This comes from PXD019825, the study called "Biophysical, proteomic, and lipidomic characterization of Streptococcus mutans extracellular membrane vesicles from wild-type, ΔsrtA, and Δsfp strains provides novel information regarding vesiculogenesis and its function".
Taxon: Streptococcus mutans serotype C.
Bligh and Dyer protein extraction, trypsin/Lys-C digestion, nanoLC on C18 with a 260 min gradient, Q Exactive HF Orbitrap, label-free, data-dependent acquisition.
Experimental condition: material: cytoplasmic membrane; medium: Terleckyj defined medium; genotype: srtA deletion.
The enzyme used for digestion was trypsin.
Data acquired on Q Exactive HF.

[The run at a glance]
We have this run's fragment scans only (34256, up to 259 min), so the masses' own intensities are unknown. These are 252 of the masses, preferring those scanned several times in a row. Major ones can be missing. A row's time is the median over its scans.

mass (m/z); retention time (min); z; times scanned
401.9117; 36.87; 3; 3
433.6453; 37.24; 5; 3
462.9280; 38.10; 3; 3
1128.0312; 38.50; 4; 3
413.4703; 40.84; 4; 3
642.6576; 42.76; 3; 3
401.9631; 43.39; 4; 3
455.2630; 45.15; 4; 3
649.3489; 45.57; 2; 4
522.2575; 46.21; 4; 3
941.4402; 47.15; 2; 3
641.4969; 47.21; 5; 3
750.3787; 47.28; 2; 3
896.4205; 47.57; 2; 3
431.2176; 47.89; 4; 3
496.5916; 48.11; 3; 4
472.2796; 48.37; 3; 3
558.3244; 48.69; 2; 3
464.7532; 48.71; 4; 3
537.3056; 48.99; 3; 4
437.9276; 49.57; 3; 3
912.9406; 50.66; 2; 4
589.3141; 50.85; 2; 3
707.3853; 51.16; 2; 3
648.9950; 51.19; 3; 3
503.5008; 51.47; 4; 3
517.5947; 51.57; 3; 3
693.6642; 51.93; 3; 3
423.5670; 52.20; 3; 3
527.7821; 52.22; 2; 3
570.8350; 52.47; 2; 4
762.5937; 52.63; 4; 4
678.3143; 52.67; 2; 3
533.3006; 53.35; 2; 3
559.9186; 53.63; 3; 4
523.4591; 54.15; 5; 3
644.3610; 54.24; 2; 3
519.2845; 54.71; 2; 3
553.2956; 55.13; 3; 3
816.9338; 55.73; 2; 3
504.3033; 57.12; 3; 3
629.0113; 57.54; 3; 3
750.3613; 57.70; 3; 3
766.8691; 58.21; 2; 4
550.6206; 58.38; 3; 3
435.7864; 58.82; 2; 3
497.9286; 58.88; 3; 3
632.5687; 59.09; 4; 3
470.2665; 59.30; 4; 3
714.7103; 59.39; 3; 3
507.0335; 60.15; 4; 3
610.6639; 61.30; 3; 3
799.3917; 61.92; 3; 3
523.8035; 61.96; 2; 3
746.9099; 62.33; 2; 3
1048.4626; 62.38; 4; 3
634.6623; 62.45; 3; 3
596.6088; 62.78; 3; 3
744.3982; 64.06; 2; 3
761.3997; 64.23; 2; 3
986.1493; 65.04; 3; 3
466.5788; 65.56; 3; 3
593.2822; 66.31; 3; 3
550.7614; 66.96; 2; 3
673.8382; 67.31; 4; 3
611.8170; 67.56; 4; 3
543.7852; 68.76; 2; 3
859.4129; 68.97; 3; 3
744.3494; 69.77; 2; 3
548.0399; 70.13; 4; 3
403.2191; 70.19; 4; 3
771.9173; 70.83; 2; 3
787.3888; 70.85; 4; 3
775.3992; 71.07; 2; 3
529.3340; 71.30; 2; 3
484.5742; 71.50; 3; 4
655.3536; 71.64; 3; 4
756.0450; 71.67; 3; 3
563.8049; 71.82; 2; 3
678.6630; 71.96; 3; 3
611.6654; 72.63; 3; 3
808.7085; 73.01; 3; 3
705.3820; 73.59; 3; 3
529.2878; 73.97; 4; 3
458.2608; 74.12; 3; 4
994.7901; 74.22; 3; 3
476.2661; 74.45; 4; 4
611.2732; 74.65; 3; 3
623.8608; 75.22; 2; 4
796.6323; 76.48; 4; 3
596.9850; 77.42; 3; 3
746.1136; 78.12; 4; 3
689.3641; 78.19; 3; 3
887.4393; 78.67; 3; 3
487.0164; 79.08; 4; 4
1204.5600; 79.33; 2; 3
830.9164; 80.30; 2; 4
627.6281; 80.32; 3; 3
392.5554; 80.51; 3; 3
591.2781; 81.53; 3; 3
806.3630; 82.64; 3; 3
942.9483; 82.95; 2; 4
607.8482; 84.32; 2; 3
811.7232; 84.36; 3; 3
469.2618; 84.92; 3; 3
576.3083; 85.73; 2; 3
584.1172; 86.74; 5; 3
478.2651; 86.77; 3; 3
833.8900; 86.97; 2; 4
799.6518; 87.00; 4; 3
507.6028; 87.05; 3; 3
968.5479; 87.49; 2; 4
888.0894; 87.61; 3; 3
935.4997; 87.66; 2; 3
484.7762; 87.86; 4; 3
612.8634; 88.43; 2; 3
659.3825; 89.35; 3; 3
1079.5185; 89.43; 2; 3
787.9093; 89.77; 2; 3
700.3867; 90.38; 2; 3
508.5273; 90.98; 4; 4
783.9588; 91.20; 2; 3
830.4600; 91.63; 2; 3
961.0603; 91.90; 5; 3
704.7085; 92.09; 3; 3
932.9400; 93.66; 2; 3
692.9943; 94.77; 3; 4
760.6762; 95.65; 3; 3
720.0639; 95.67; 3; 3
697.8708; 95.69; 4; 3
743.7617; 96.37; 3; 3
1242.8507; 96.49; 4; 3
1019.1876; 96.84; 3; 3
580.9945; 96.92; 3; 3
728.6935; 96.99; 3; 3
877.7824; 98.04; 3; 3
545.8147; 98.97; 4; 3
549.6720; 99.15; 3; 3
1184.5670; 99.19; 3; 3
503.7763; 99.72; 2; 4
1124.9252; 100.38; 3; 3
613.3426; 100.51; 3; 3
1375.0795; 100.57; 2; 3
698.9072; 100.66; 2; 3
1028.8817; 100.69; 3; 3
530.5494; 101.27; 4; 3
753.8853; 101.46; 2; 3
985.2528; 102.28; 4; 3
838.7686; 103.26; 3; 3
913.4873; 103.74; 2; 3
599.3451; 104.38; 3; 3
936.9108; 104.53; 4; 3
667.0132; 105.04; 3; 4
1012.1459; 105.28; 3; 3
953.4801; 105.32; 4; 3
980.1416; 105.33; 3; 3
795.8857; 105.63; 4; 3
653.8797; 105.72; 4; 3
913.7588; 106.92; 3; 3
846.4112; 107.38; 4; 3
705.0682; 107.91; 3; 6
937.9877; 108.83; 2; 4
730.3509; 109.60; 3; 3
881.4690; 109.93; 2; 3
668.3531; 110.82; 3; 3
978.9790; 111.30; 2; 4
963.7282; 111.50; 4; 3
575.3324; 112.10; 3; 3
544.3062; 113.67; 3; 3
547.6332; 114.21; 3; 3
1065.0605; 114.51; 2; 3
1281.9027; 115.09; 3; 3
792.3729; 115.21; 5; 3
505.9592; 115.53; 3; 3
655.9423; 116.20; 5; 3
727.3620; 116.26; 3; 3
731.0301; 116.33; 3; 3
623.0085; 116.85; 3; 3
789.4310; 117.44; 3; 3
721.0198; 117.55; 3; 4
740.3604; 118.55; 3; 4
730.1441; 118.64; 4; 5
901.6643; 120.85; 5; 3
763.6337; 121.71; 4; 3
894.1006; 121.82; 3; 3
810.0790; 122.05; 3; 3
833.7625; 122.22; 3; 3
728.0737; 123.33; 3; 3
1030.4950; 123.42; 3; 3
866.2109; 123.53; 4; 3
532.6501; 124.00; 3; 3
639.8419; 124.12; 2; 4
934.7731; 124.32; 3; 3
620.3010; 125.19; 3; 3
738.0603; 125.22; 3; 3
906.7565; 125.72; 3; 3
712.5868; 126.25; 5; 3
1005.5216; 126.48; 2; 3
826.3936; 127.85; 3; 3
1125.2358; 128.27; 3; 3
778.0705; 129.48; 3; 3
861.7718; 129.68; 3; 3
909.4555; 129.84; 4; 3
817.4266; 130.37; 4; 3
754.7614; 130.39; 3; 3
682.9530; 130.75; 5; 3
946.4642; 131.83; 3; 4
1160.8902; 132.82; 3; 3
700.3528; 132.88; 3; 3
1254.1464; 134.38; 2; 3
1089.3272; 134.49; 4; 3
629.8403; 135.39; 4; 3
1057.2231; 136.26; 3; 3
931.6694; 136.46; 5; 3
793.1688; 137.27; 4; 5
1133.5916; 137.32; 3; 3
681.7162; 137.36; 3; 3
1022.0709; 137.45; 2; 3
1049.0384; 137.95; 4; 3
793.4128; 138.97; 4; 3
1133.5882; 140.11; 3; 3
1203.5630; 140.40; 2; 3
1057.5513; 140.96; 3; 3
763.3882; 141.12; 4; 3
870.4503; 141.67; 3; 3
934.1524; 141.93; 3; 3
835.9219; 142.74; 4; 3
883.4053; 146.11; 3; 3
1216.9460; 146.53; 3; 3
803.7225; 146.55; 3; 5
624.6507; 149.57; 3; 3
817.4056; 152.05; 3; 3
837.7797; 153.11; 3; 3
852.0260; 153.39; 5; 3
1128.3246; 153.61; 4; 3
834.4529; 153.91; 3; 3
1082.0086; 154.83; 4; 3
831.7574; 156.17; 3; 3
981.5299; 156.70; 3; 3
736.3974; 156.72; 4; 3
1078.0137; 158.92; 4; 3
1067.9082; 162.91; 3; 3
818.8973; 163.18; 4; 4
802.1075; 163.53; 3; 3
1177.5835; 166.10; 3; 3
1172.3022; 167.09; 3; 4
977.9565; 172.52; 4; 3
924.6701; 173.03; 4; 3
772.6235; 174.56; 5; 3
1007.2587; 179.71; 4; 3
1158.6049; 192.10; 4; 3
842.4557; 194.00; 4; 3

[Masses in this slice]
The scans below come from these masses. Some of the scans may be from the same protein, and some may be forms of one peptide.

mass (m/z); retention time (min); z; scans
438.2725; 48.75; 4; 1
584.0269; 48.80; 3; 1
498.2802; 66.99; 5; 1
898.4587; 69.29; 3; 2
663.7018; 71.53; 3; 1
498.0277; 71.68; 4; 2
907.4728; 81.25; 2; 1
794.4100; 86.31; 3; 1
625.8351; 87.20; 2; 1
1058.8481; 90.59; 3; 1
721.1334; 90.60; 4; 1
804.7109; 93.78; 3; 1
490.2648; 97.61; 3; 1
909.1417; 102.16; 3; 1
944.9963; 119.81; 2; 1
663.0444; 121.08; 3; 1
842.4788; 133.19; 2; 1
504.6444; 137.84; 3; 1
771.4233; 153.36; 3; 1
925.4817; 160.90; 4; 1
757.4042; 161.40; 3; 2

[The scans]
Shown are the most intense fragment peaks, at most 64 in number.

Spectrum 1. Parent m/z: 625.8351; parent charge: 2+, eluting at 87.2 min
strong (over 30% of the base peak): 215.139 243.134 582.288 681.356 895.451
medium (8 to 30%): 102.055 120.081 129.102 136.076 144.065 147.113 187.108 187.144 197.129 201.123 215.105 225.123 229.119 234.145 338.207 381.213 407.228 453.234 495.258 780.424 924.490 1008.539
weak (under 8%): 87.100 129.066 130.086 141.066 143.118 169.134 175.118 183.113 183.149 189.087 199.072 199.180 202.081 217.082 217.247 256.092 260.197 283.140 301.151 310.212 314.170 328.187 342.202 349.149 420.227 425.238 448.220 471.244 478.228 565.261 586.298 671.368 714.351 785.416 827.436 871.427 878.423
Sequences that fit:
#1 ELLDVVSNFSK | 0.99
Fragment ions:
y1	147.113
y2	234.145
y3	381.213
y4	495.258
y5	582.288
y6	681.356
y7	780.424
y8	895.451
y9	1008.539
b2	243.134
b4	471.244
y1-18	129.102
y1-17	130.086
y4-17	478.228
y5-17	565.261
y8-17	878.423
b2-18	225.123
b3-18	338.207
b4-18	453.234
a1	102.055
a2	215.139
int(VS)	187.108
int(LD-28)	201.123
int(SN)	202.081
int(LD)	229.119
int(VSN-18)	283.140
int(VSN)	301.151
int(DVV)	314.170
int(LDV)	328.187
int(LLD)	342.202
int(SNF)	349.149
int(VSNF)	448.220
imm. F	120.081

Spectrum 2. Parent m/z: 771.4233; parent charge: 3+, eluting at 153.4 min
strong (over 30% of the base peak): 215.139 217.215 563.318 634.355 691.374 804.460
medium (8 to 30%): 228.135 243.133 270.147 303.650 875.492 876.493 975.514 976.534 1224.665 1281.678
Sequences that fit:
#1 ELASSFINLLTFTAIGAPATFK | 0.90
Fragment ions:
y5	563.318
y6	634.355
y7	691.374
y8	804.460
y9	875.492
y10	976.534
y12	1224.665
b2	243.133
b9	975.514
a2	215.139
int(IN)	228.135
y9 13C	876.493

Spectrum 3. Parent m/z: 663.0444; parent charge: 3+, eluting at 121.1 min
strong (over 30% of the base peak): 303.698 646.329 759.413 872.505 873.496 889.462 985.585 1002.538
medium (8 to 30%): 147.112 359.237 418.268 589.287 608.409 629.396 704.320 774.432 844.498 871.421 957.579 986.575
Sequences that fit:
#1 FRNLDLLLIDDIQSLAK | 0.99
Fragment ions:
y1	147.112
y4	418.268
y7	774.432
y8	889.462
y9	1002.538
b5	646.329
b6	759.413
b7	872.505
b8	985.585
a7	844.498

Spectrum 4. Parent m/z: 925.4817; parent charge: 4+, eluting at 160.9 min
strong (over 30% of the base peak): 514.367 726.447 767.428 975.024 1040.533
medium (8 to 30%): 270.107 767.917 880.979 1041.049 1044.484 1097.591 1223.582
Sequences that fit:
#1 FNPGDITEGLIADYLMTSNLPYLYRDPDLIIR | 0.60
Fragment ions:
y4	514.367
y6	726.447
y12^2+	767.428
y14^2+	880.979
y16^2+	975.024
y17^2+	1040.533
b10	1044.484
int(PGD)	270.107

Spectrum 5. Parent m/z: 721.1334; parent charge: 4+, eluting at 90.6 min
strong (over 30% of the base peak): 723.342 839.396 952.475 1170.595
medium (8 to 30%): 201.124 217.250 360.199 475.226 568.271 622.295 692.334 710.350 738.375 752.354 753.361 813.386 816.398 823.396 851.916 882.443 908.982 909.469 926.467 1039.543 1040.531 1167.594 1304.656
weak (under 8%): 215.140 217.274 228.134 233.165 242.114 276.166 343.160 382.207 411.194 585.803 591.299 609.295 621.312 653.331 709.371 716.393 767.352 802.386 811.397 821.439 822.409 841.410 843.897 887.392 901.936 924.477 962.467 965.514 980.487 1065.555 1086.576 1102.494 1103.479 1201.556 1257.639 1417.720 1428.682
Sequences that fit:
#1 RYTSTTEILNATLIHQSITGLYETR | 0.99
Fragment ions:
y2	276.166
y4	568.271
y6	738.375
y9	1039.543
y10	1167.594
y11	1304.656
y12	1417.720
y12^2+	709.371
y16^2+	908.982
y19^2+	1086.576
b5	609.295
b6	710.350
b7	839.396
b8	952.475
b9	1065.555
b17^2+	965.514
y7-17	822.409
b5-18	591.299
b6-18	692.334
b7-18^2+	411.194
a7	811.397
a8	924.477
int(SI)	201.124
int(TL)	215.140
int(LN)	228.134

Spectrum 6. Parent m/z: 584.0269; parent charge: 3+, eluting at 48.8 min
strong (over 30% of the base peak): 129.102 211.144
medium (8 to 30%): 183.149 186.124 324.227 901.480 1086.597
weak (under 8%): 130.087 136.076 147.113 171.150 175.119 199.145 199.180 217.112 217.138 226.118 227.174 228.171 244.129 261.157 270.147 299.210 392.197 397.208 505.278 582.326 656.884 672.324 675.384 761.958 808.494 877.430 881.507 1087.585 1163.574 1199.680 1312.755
Sequences that fit:
#1 VKPIIIGKPEAVIMNK | 0.99
Fragment ions:
y1	147.113
y2	261.157
y3	392.197
y4	505.278
y6	675.384
y8	901.480
y10	1086.597
y11	1199.680
y12	1312.755
y12^2+	656.884
y14^2+	761.958
b2	228.171
y1-18	129.102
y1-17	130.087
y2-17	244.129
b2-17	211.144
b6-17^2+	324.227
int(GK)	186.124
int(II-28)	199.180
int(II)	227.174
int(IGK)	299.210
int(PEAV)	397.208

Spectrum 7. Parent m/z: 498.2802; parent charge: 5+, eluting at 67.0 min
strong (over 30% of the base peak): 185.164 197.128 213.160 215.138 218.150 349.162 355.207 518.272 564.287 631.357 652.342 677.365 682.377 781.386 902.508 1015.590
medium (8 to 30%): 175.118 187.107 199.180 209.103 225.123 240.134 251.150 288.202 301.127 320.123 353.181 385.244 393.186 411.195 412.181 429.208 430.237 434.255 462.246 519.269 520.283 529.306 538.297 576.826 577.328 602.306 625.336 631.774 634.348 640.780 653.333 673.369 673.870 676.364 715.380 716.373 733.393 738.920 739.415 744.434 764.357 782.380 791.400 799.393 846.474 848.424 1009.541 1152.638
Sequences that fit:
#1 ELQKGNEIVLPNHLGTLLYHAK | 0.99
Fragment ions:
y2	218.150
y3	355.207
y4	518.272
y5	631.357
y6	744.434
y8	902.508
y9	1015.590
y10^2+	576.826
y12^2+	682.377
y13^2+	738.920
b7	799.393
y11-17^2+	625.336
y12-18^2+	673.369
y12-17^2+	673.870
b2-18	225.123
b3-18	353.181
b5-18	538.297
b6-18	652.342
b7-18	781.386
a2	215.138
int(IV-28)	185.164
int(HA)	209.103
int(IV)	213.160
int(HL)	251.150
int(YH)	301.127
int(PNH)	349.162
int(LGTL)	385.244
int(KGNE)	429.208
int(LPNH)	462.246
int(PNHLG)	519.269
y10^2+ 13C	577.328
y13^2+ 13C	739.415

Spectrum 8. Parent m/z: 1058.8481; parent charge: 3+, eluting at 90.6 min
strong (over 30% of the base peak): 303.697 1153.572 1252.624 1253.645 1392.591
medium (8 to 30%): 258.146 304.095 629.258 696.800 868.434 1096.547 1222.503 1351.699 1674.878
Sequences that fit:
#1 AVAEAGYREDSENPAYVVVGLDTNLTYEK picked at isotope +1 | 0.60
Fragment ions:
y7	868.434
y9	1096.547
y10	1153.572
y11	1252.624
y12	1351.699
b13	1392.591
b13^2+	696.800
y2-18	258.146

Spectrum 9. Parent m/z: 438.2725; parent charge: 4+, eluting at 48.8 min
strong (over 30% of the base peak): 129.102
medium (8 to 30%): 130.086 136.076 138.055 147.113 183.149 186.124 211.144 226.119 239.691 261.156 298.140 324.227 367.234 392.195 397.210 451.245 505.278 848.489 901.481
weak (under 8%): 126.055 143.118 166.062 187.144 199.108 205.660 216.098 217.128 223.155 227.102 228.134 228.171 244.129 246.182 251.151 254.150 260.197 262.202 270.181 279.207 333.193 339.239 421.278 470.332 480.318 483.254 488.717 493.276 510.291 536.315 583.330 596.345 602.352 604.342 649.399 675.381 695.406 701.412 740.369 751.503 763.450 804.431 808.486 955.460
Same neutral mass as scan 6, at another charge and at about the same time. Recurring here: that scan's b2, y1, y2, y3, y4, y6 and y8.
Sequences that fit:
#1 VKPIIIGKPEAVIMNK | 0.99
Fragment ions:
y1	147.113
y2	261.156
y3	392.195
y4	505.278
y5	604.342
y6	675.381
y7	804.431
y8	901.481
y8^2+	451.245
b2	228.171
y1-18	129.102
y1-17	130.086
y2-17	244.129
b2-17	211.144
b4-17	421.278
b6-17^2+	324.227
int(PEA)	298.140
int(KPI)	339.239
int(PEAV)	397.210
int(PEAVI)	510.291

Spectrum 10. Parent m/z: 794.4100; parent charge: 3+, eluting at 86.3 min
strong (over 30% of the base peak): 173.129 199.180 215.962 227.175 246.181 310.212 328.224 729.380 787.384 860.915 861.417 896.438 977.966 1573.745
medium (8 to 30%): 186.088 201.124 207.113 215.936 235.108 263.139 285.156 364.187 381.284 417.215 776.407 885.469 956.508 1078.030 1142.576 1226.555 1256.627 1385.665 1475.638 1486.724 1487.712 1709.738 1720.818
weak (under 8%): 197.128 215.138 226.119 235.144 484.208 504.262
Sequences that fit:
#1 ILTVYAFSTENWARPQEEVK | 0.99
Fragment ions:
y2	246.181
y4	504.262
y6	729.380
y7	885.469
y8	956.508
y9	1142.576
y10	1256.627
y11	1385.665
y12	1486.724
y13	1573.745
y13^2+	787.384
y14	1720.818
y14^2+	860.915
y15^2+	896.438
y16^2+	977.966
y18^2+	1078.030
b2	227.175
b3	328.224
b3-18	310.212
a2	199.180
int(TV-28)	173.129
int(LT-18)	197.128
int(TV)	201.124
int(YA-28)	207.113
int(LT)	215.138
int(PQ)	226.119
int(YA)	235.108
int(VY-28)	235.144
int(VY)	263.139
int(TVY)	364.187
y14^2+ 13C	861.417

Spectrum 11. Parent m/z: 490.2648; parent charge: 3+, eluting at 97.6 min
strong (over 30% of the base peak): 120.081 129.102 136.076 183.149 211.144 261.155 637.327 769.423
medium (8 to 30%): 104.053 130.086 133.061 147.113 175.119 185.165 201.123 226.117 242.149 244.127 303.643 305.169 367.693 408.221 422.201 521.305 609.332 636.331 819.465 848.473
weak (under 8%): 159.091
Sequences that fit:
#1 QINTYLVDIFNK picked at isotope +1 | 0.90
#2 QIN(deam)TYLVDIFNK | 0.10
Fragment ions under the best match:
y1	147.113
y2	261.155
y3	408.221
y4	521.305
y5	636.331
y7	848.473
b2	242.149
y1-18	129.102
y1-17	130.086
y2-17	244.127
imm. F	120.081
imm. Y	136.076

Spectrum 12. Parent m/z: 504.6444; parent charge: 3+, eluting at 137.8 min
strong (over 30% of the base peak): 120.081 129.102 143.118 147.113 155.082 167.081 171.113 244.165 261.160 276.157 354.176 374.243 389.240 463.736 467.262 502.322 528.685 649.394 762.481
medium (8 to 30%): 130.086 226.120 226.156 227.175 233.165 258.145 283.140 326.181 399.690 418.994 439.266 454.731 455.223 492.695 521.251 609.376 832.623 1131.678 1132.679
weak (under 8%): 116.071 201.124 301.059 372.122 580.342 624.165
Sequences that fit:
#1 GLLPGAGAILFLLEK | 0.99
Fragment ions:
y1	147.113
y2	276.157
y3	389.240
y4	502.322
y5	649.394
y6	762.481
y11	1131.678
b2	171.113
y1-18	129.102
y1-17	130.086
y2-18	258.145
a2	143.118
int(PG)	155.082
int(PGA)	226.120
int(LL)	227.175
int(LF-28)	233.165
int(LF)	261.160
int(PGAG)	283.140
int(PGAGA)	354.176
int(ILF)	374.243
int(PGAGAI)	467.262
imm. F	120.081
y11 13C	1132.679

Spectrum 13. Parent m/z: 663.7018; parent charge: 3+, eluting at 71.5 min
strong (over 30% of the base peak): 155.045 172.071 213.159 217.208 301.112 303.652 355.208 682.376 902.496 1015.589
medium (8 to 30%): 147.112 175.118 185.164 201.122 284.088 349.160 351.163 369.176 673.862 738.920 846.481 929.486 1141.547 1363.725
Relative to scan 7, this peptide measures about 498.28 Da lighter. Recurring here: that scan's y3, y8, y9, y12^2+ and y13^2+. Moved by the same mass: scan 7's b7 to 301.112 (b3 here).
Sequences that fit:
#1 GNEIVLPNHLGTLLYHAK | 0.90
Fragment ions:
y1	147.112
y3	355.208
y8	902.496
y9	1015.589
y12	1363.725
y12^2+	682.376
y13^2+	738.920
b2	172.071
b3	301.112
y2-17	201.122
y12-17^2+	673.862
b2-17	155.045
b3-17	284.088
int(IV-28)	185.164
int(IV)	213.159
int(PNH)	349.160

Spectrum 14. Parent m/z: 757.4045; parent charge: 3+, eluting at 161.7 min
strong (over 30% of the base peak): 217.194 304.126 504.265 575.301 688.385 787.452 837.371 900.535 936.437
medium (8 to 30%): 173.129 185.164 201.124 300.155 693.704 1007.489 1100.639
Sequences that fit:
#1 YGGFDSPIVAYSILVIADIEK | 0.90
Fragment ions:
y4	504.265
y5	575.301
y6	688.385
y7	787.452
y8	900.535
y10	1100.639
b8	837.371
b9	936.437
b10	1007.489
int(SI-28)	173.129
int(SI)	201.124
int(IAD)	300.155

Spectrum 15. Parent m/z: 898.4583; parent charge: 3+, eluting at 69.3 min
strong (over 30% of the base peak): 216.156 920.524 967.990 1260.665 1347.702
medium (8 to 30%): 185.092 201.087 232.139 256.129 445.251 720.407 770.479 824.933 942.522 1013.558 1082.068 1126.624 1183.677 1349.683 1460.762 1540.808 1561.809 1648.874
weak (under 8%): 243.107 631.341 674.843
Sequences that fit: no reliable match

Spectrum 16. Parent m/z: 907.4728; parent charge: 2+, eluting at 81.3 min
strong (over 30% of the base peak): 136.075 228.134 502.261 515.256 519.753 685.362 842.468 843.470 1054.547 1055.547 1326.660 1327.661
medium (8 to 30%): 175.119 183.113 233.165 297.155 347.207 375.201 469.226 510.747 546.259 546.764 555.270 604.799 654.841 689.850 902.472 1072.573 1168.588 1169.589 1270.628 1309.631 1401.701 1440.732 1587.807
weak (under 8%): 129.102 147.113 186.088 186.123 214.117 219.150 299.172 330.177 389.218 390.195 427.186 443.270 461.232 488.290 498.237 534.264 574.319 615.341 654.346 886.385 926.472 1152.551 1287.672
Sequences that fit:
#1 GAVFIGTNPDLNIPTER | 0.99
Fragment ions:
y1	175.119
y4	502.261
y5	615.341
y7	842.468
y9	1054.547
y10	1168.588
y12	1326.660
b3	228.134
b4	375.201
b5	488.290
y12-17	1309.631
a4	347.207

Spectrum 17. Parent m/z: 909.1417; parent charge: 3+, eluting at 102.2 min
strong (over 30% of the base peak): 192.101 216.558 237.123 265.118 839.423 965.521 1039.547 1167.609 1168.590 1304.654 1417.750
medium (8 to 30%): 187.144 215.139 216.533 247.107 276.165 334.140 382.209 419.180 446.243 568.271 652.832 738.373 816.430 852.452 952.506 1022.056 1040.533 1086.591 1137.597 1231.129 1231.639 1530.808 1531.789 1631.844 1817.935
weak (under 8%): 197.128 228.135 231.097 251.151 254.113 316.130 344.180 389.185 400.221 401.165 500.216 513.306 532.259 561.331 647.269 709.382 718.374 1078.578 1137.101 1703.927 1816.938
Against scan 5, the neutral mass is about 156.10 Da lighter. The peaks in common include scan 5's y4, y6, y9, y10, y11, y12, y12^2+ and y19^2+.
Sequences that fit:
#1 YTSTTEILNATLIHQSITGLYETR | 0.99
Fragment ions:
y2	276.165
y4	568.271
y6	738.373
y7	839.423
y8	952.506
y9	1039.547
y10	1167.609
y11	1304.654
y11^2+	652.832
y12	1417.750
y12^2+	709.382
y13	1530.808
y14	1631.844
y14^2+	816.430
y16	1816.938
y17^2+	965.521
y18^2+	1022.056
y19^2+	1086.591
y20^2+	1137.101
y22^2+	1231.129
b2	265.118
b2-18	247.107
b3-18	334.140
a2	237.123
int(TL-28)	187.144
int(TL-18)	197.128
int(TL)	215.139
int(LN)	228.135
int(TE)	231.097
int(IH)	251.151
int(TEI)	344.180
y22^2+ 13C	1231.639
y16 13C	1817.935

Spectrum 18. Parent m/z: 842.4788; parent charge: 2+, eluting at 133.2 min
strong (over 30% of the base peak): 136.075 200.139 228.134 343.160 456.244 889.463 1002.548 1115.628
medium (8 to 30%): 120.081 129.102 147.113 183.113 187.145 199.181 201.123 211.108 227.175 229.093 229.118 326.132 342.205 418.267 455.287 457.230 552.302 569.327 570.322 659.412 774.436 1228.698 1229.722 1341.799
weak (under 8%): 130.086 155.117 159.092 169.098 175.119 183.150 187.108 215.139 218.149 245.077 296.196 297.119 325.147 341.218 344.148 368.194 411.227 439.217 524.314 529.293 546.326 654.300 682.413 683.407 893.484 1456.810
Relative to scan 3, the neutral mass is about 303.17 Da lighter. Shared peaks include scan 3's y1, y4, y7, y8 and y9. Moved by the same mass: that scan's b5 to 343.160 (b3 here), b6 to 456.244 (b4 here), b7 to 569.327 (b5 here), b8 to 682.413 (b6 here).
Sequences that fit:
#1 NLDLLLIDDIQSLAK | 0.99
Fragment ions:
y1	147.113
y2	218.149
y4	418.267
y5	546.326
y6	659.412
y7	774.436
y8	889.463
y9	1002.548
y10	1115.628
y12	1341.799
y13	1456.810
b2	228.134
b3	343.160
b4	456.244
b5	569.327
b6	682.413
y1-18	129.102
y1-17	130.086
y2-17	201.123
y5-17	529.293
b2-17	211.108
b3-18	325.147
b3-17	326.132
b4-17	439.217
b5-17	552.302
a2	200.139
int(LL-28)	199.181
int(LL)	227.175
int(LD)	229.118
int(LDL)	342.205
int(IDD)	344.148
int(LDLL)	455.287
int(LIDD)	457.230

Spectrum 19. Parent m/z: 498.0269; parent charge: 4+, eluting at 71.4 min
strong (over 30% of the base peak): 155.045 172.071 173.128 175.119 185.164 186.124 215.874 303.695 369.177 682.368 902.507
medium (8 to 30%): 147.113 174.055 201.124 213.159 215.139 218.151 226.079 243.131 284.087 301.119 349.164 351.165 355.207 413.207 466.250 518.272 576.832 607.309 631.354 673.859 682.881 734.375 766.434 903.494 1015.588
Same neutral mass as scan 13, at another charge and at about the same time. Recurring here: that scan's b2, b3, y1, y3, y8, y9 and y12^2+.
Sequences that fit:
#1 GNEIVLPNHLGTLLYHAK | 0.99
Fragment ions:
y1	147.113
y2	218.151
y3	355.207
y4	518.272
y5	631.354
y8	902.507
y9	1015.588
y10^2+	576.832
y12^2+	682.368
b2	172.071
b3	301.119
y2-17	201.124
y12-17^2+	673.859
b2-17	155.045
b3-17	284.087
int(PNH)	349.164

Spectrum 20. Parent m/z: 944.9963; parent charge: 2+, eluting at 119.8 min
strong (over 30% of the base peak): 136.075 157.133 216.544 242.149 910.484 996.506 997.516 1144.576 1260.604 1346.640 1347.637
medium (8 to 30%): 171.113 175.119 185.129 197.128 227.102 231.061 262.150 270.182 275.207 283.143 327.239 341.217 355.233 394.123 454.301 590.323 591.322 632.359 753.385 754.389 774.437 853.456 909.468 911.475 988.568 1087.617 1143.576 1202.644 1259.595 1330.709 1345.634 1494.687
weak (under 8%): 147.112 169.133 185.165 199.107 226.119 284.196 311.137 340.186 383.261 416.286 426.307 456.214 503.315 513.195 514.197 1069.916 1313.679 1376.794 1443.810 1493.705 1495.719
Sequences that fit:
#1 AGMDALQDVTIAASELGVK | 0.90
Fragment ions:
y1	147.112
y4	416.286
y6	632.359
y8	774.437
y10	988.568
y11	1087.617
y12	1202.644
y13	1330.709
y14	1443.810
y18^2+	909.468
y13-17	1313.679

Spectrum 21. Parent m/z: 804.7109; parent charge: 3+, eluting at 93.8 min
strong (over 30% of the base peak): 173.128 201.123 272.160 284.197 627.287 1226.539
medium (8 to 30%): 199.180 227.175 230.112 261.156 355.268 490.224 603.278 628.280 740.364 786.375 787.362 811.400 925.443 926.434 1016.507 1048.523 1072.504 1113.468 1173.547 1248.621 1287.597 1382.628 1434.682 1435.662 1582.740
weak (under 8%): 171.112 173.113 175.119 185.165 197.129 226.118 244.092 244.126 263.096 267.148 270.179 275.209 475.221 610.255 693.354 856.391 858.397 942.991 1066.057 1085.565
Sequences that fit:
#1 SLAATQEEFFNTFNALHDNNK picked at isotope +1 | 0.40
#2 SLAATQEEFFN(deam)TFNALHDNNK | 0.25
#3 SLAATQ(deam)EEFFNTFNALHDNNK | 0.05
Fragment ions under the best match:
y2	261.156
y4	490.224
y5	627.287
y6	740.364
y7	811.400
y8	925.443
y9	1072.504
y10	1173.547
y11	1287.597
y12	1434.682
b2	201.123
b3	272.160
y2-17	244.126
y5-17	610.255
b14-18	1582.740
a2	173.128
int(TQ)	230.112

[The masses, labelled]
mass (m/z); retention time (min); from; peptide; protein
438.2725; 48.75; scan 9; VKPIIIGKPEAVIMNK; Phosphatases involved in N-acetyl-glucosamine catabolism (Q8DTD6)
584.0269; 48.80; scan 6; VKPIIIGKPEAVIMNK; Phosphatases involved in N-acetyl-glucosamine catabolism (Q8DTD6)
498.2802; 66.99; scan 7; ELQKGNEIVLPNHLGTLLYHAK; cas9
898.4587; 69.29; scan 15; not assigned; -
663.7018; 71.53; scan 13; GNEIVLPNHLGTLLYHAK; cas9
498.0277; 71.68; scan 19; GNEIVLPNHLGTLLYHAK; cas9
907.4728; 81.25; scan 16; GAVFIGTNPDLNIPTER; Phosphatases involved in N-acetyl-glucosamine catabolism (Q8DTD6)
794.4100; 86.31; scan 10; ILTVYAFSTENWARPQEEVK; uppS
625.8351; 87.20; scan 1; ELLDVVSNFSK; cas9
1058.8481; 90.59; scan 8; AVAEAGYREDSENPAYVVVGLDTNLTYEK picked at isotope +1 (uncertain); Phosphatases involved in N-acetyl-glucosamine catabolism (Q8DTD6), if the peptide is right
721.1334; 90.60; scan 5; RYTSTTEILNATLIHQSITGLYETR; cas9
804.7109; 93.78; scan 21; SLAATQEEFFNTFNALHDNNK picked at isotope +1 (only a guess); dnaA, if the peptide is right
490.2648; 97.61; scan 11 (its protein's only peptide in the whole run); QINTYLVDIFNK picked at isotope +1; MarR family transcriptional regulator (A0AAX1K2A3) (rests on one peptide)
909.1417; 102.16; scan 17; YTSTTEILNATLIHQSITGLYETR; cas9
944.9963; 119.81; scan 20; AGMDALQDVTIAASELGVK; uppS
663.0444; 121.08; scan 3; FRNLDLLLIDDIQSLAK; dnaA
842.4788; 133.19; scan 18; NLDLLLIDDIQSLAK; dnaA
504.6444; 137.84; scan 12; GLLPGAGAILFLLEK; Phosphatases involved in N-acetyl-glucosamine catabolism (Q8DTD6)
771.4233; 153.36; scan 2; ELASSFINLLTFTAIGAPATFK; cas9
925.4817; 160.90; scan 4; FNPGDITEGLIADYLMTSNLPYLYRDPDLIIR (uncertain); uppS, if the peptide is right
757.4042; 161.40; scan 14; YGGFDSPIVAYSILVIADIEK; cas9

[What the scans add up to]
- Scans 1, 2, 5, 7, 13, 14, 17 and 19: 7 peptides of CRISPR-associated endonuclease Cas9 (cas9, Q8DTE3). These scans cover residues 1113-1133, 1201-1222, 1245-1255, 1281-1302 and 1312-1336 of its 1345 residues.
- Scans 3 and 18: 2 peptides of Chromosomal replication initiator protein DnaA (dnaA, Q8DWN9). These scans cover residues 206-222 of its 452 residues. Scan 21 may belong here too.
- Scans 6, 9, 12 and 16: 3 peptides of Phosphatases involved in N-acetyl-glucosamine catabolism (SMU_1415c, Q8DTD6). These scans cover residues 139-170 and 174-189 of its 257 residues. Scan 8 may belong here too.
- Scans 10 and 20: 2 peptides of Isoprenyl transferase (uppS, Q8DSJ7). These scans cover residues 44-82 of its 249 residues. Scan 4 may belong here too.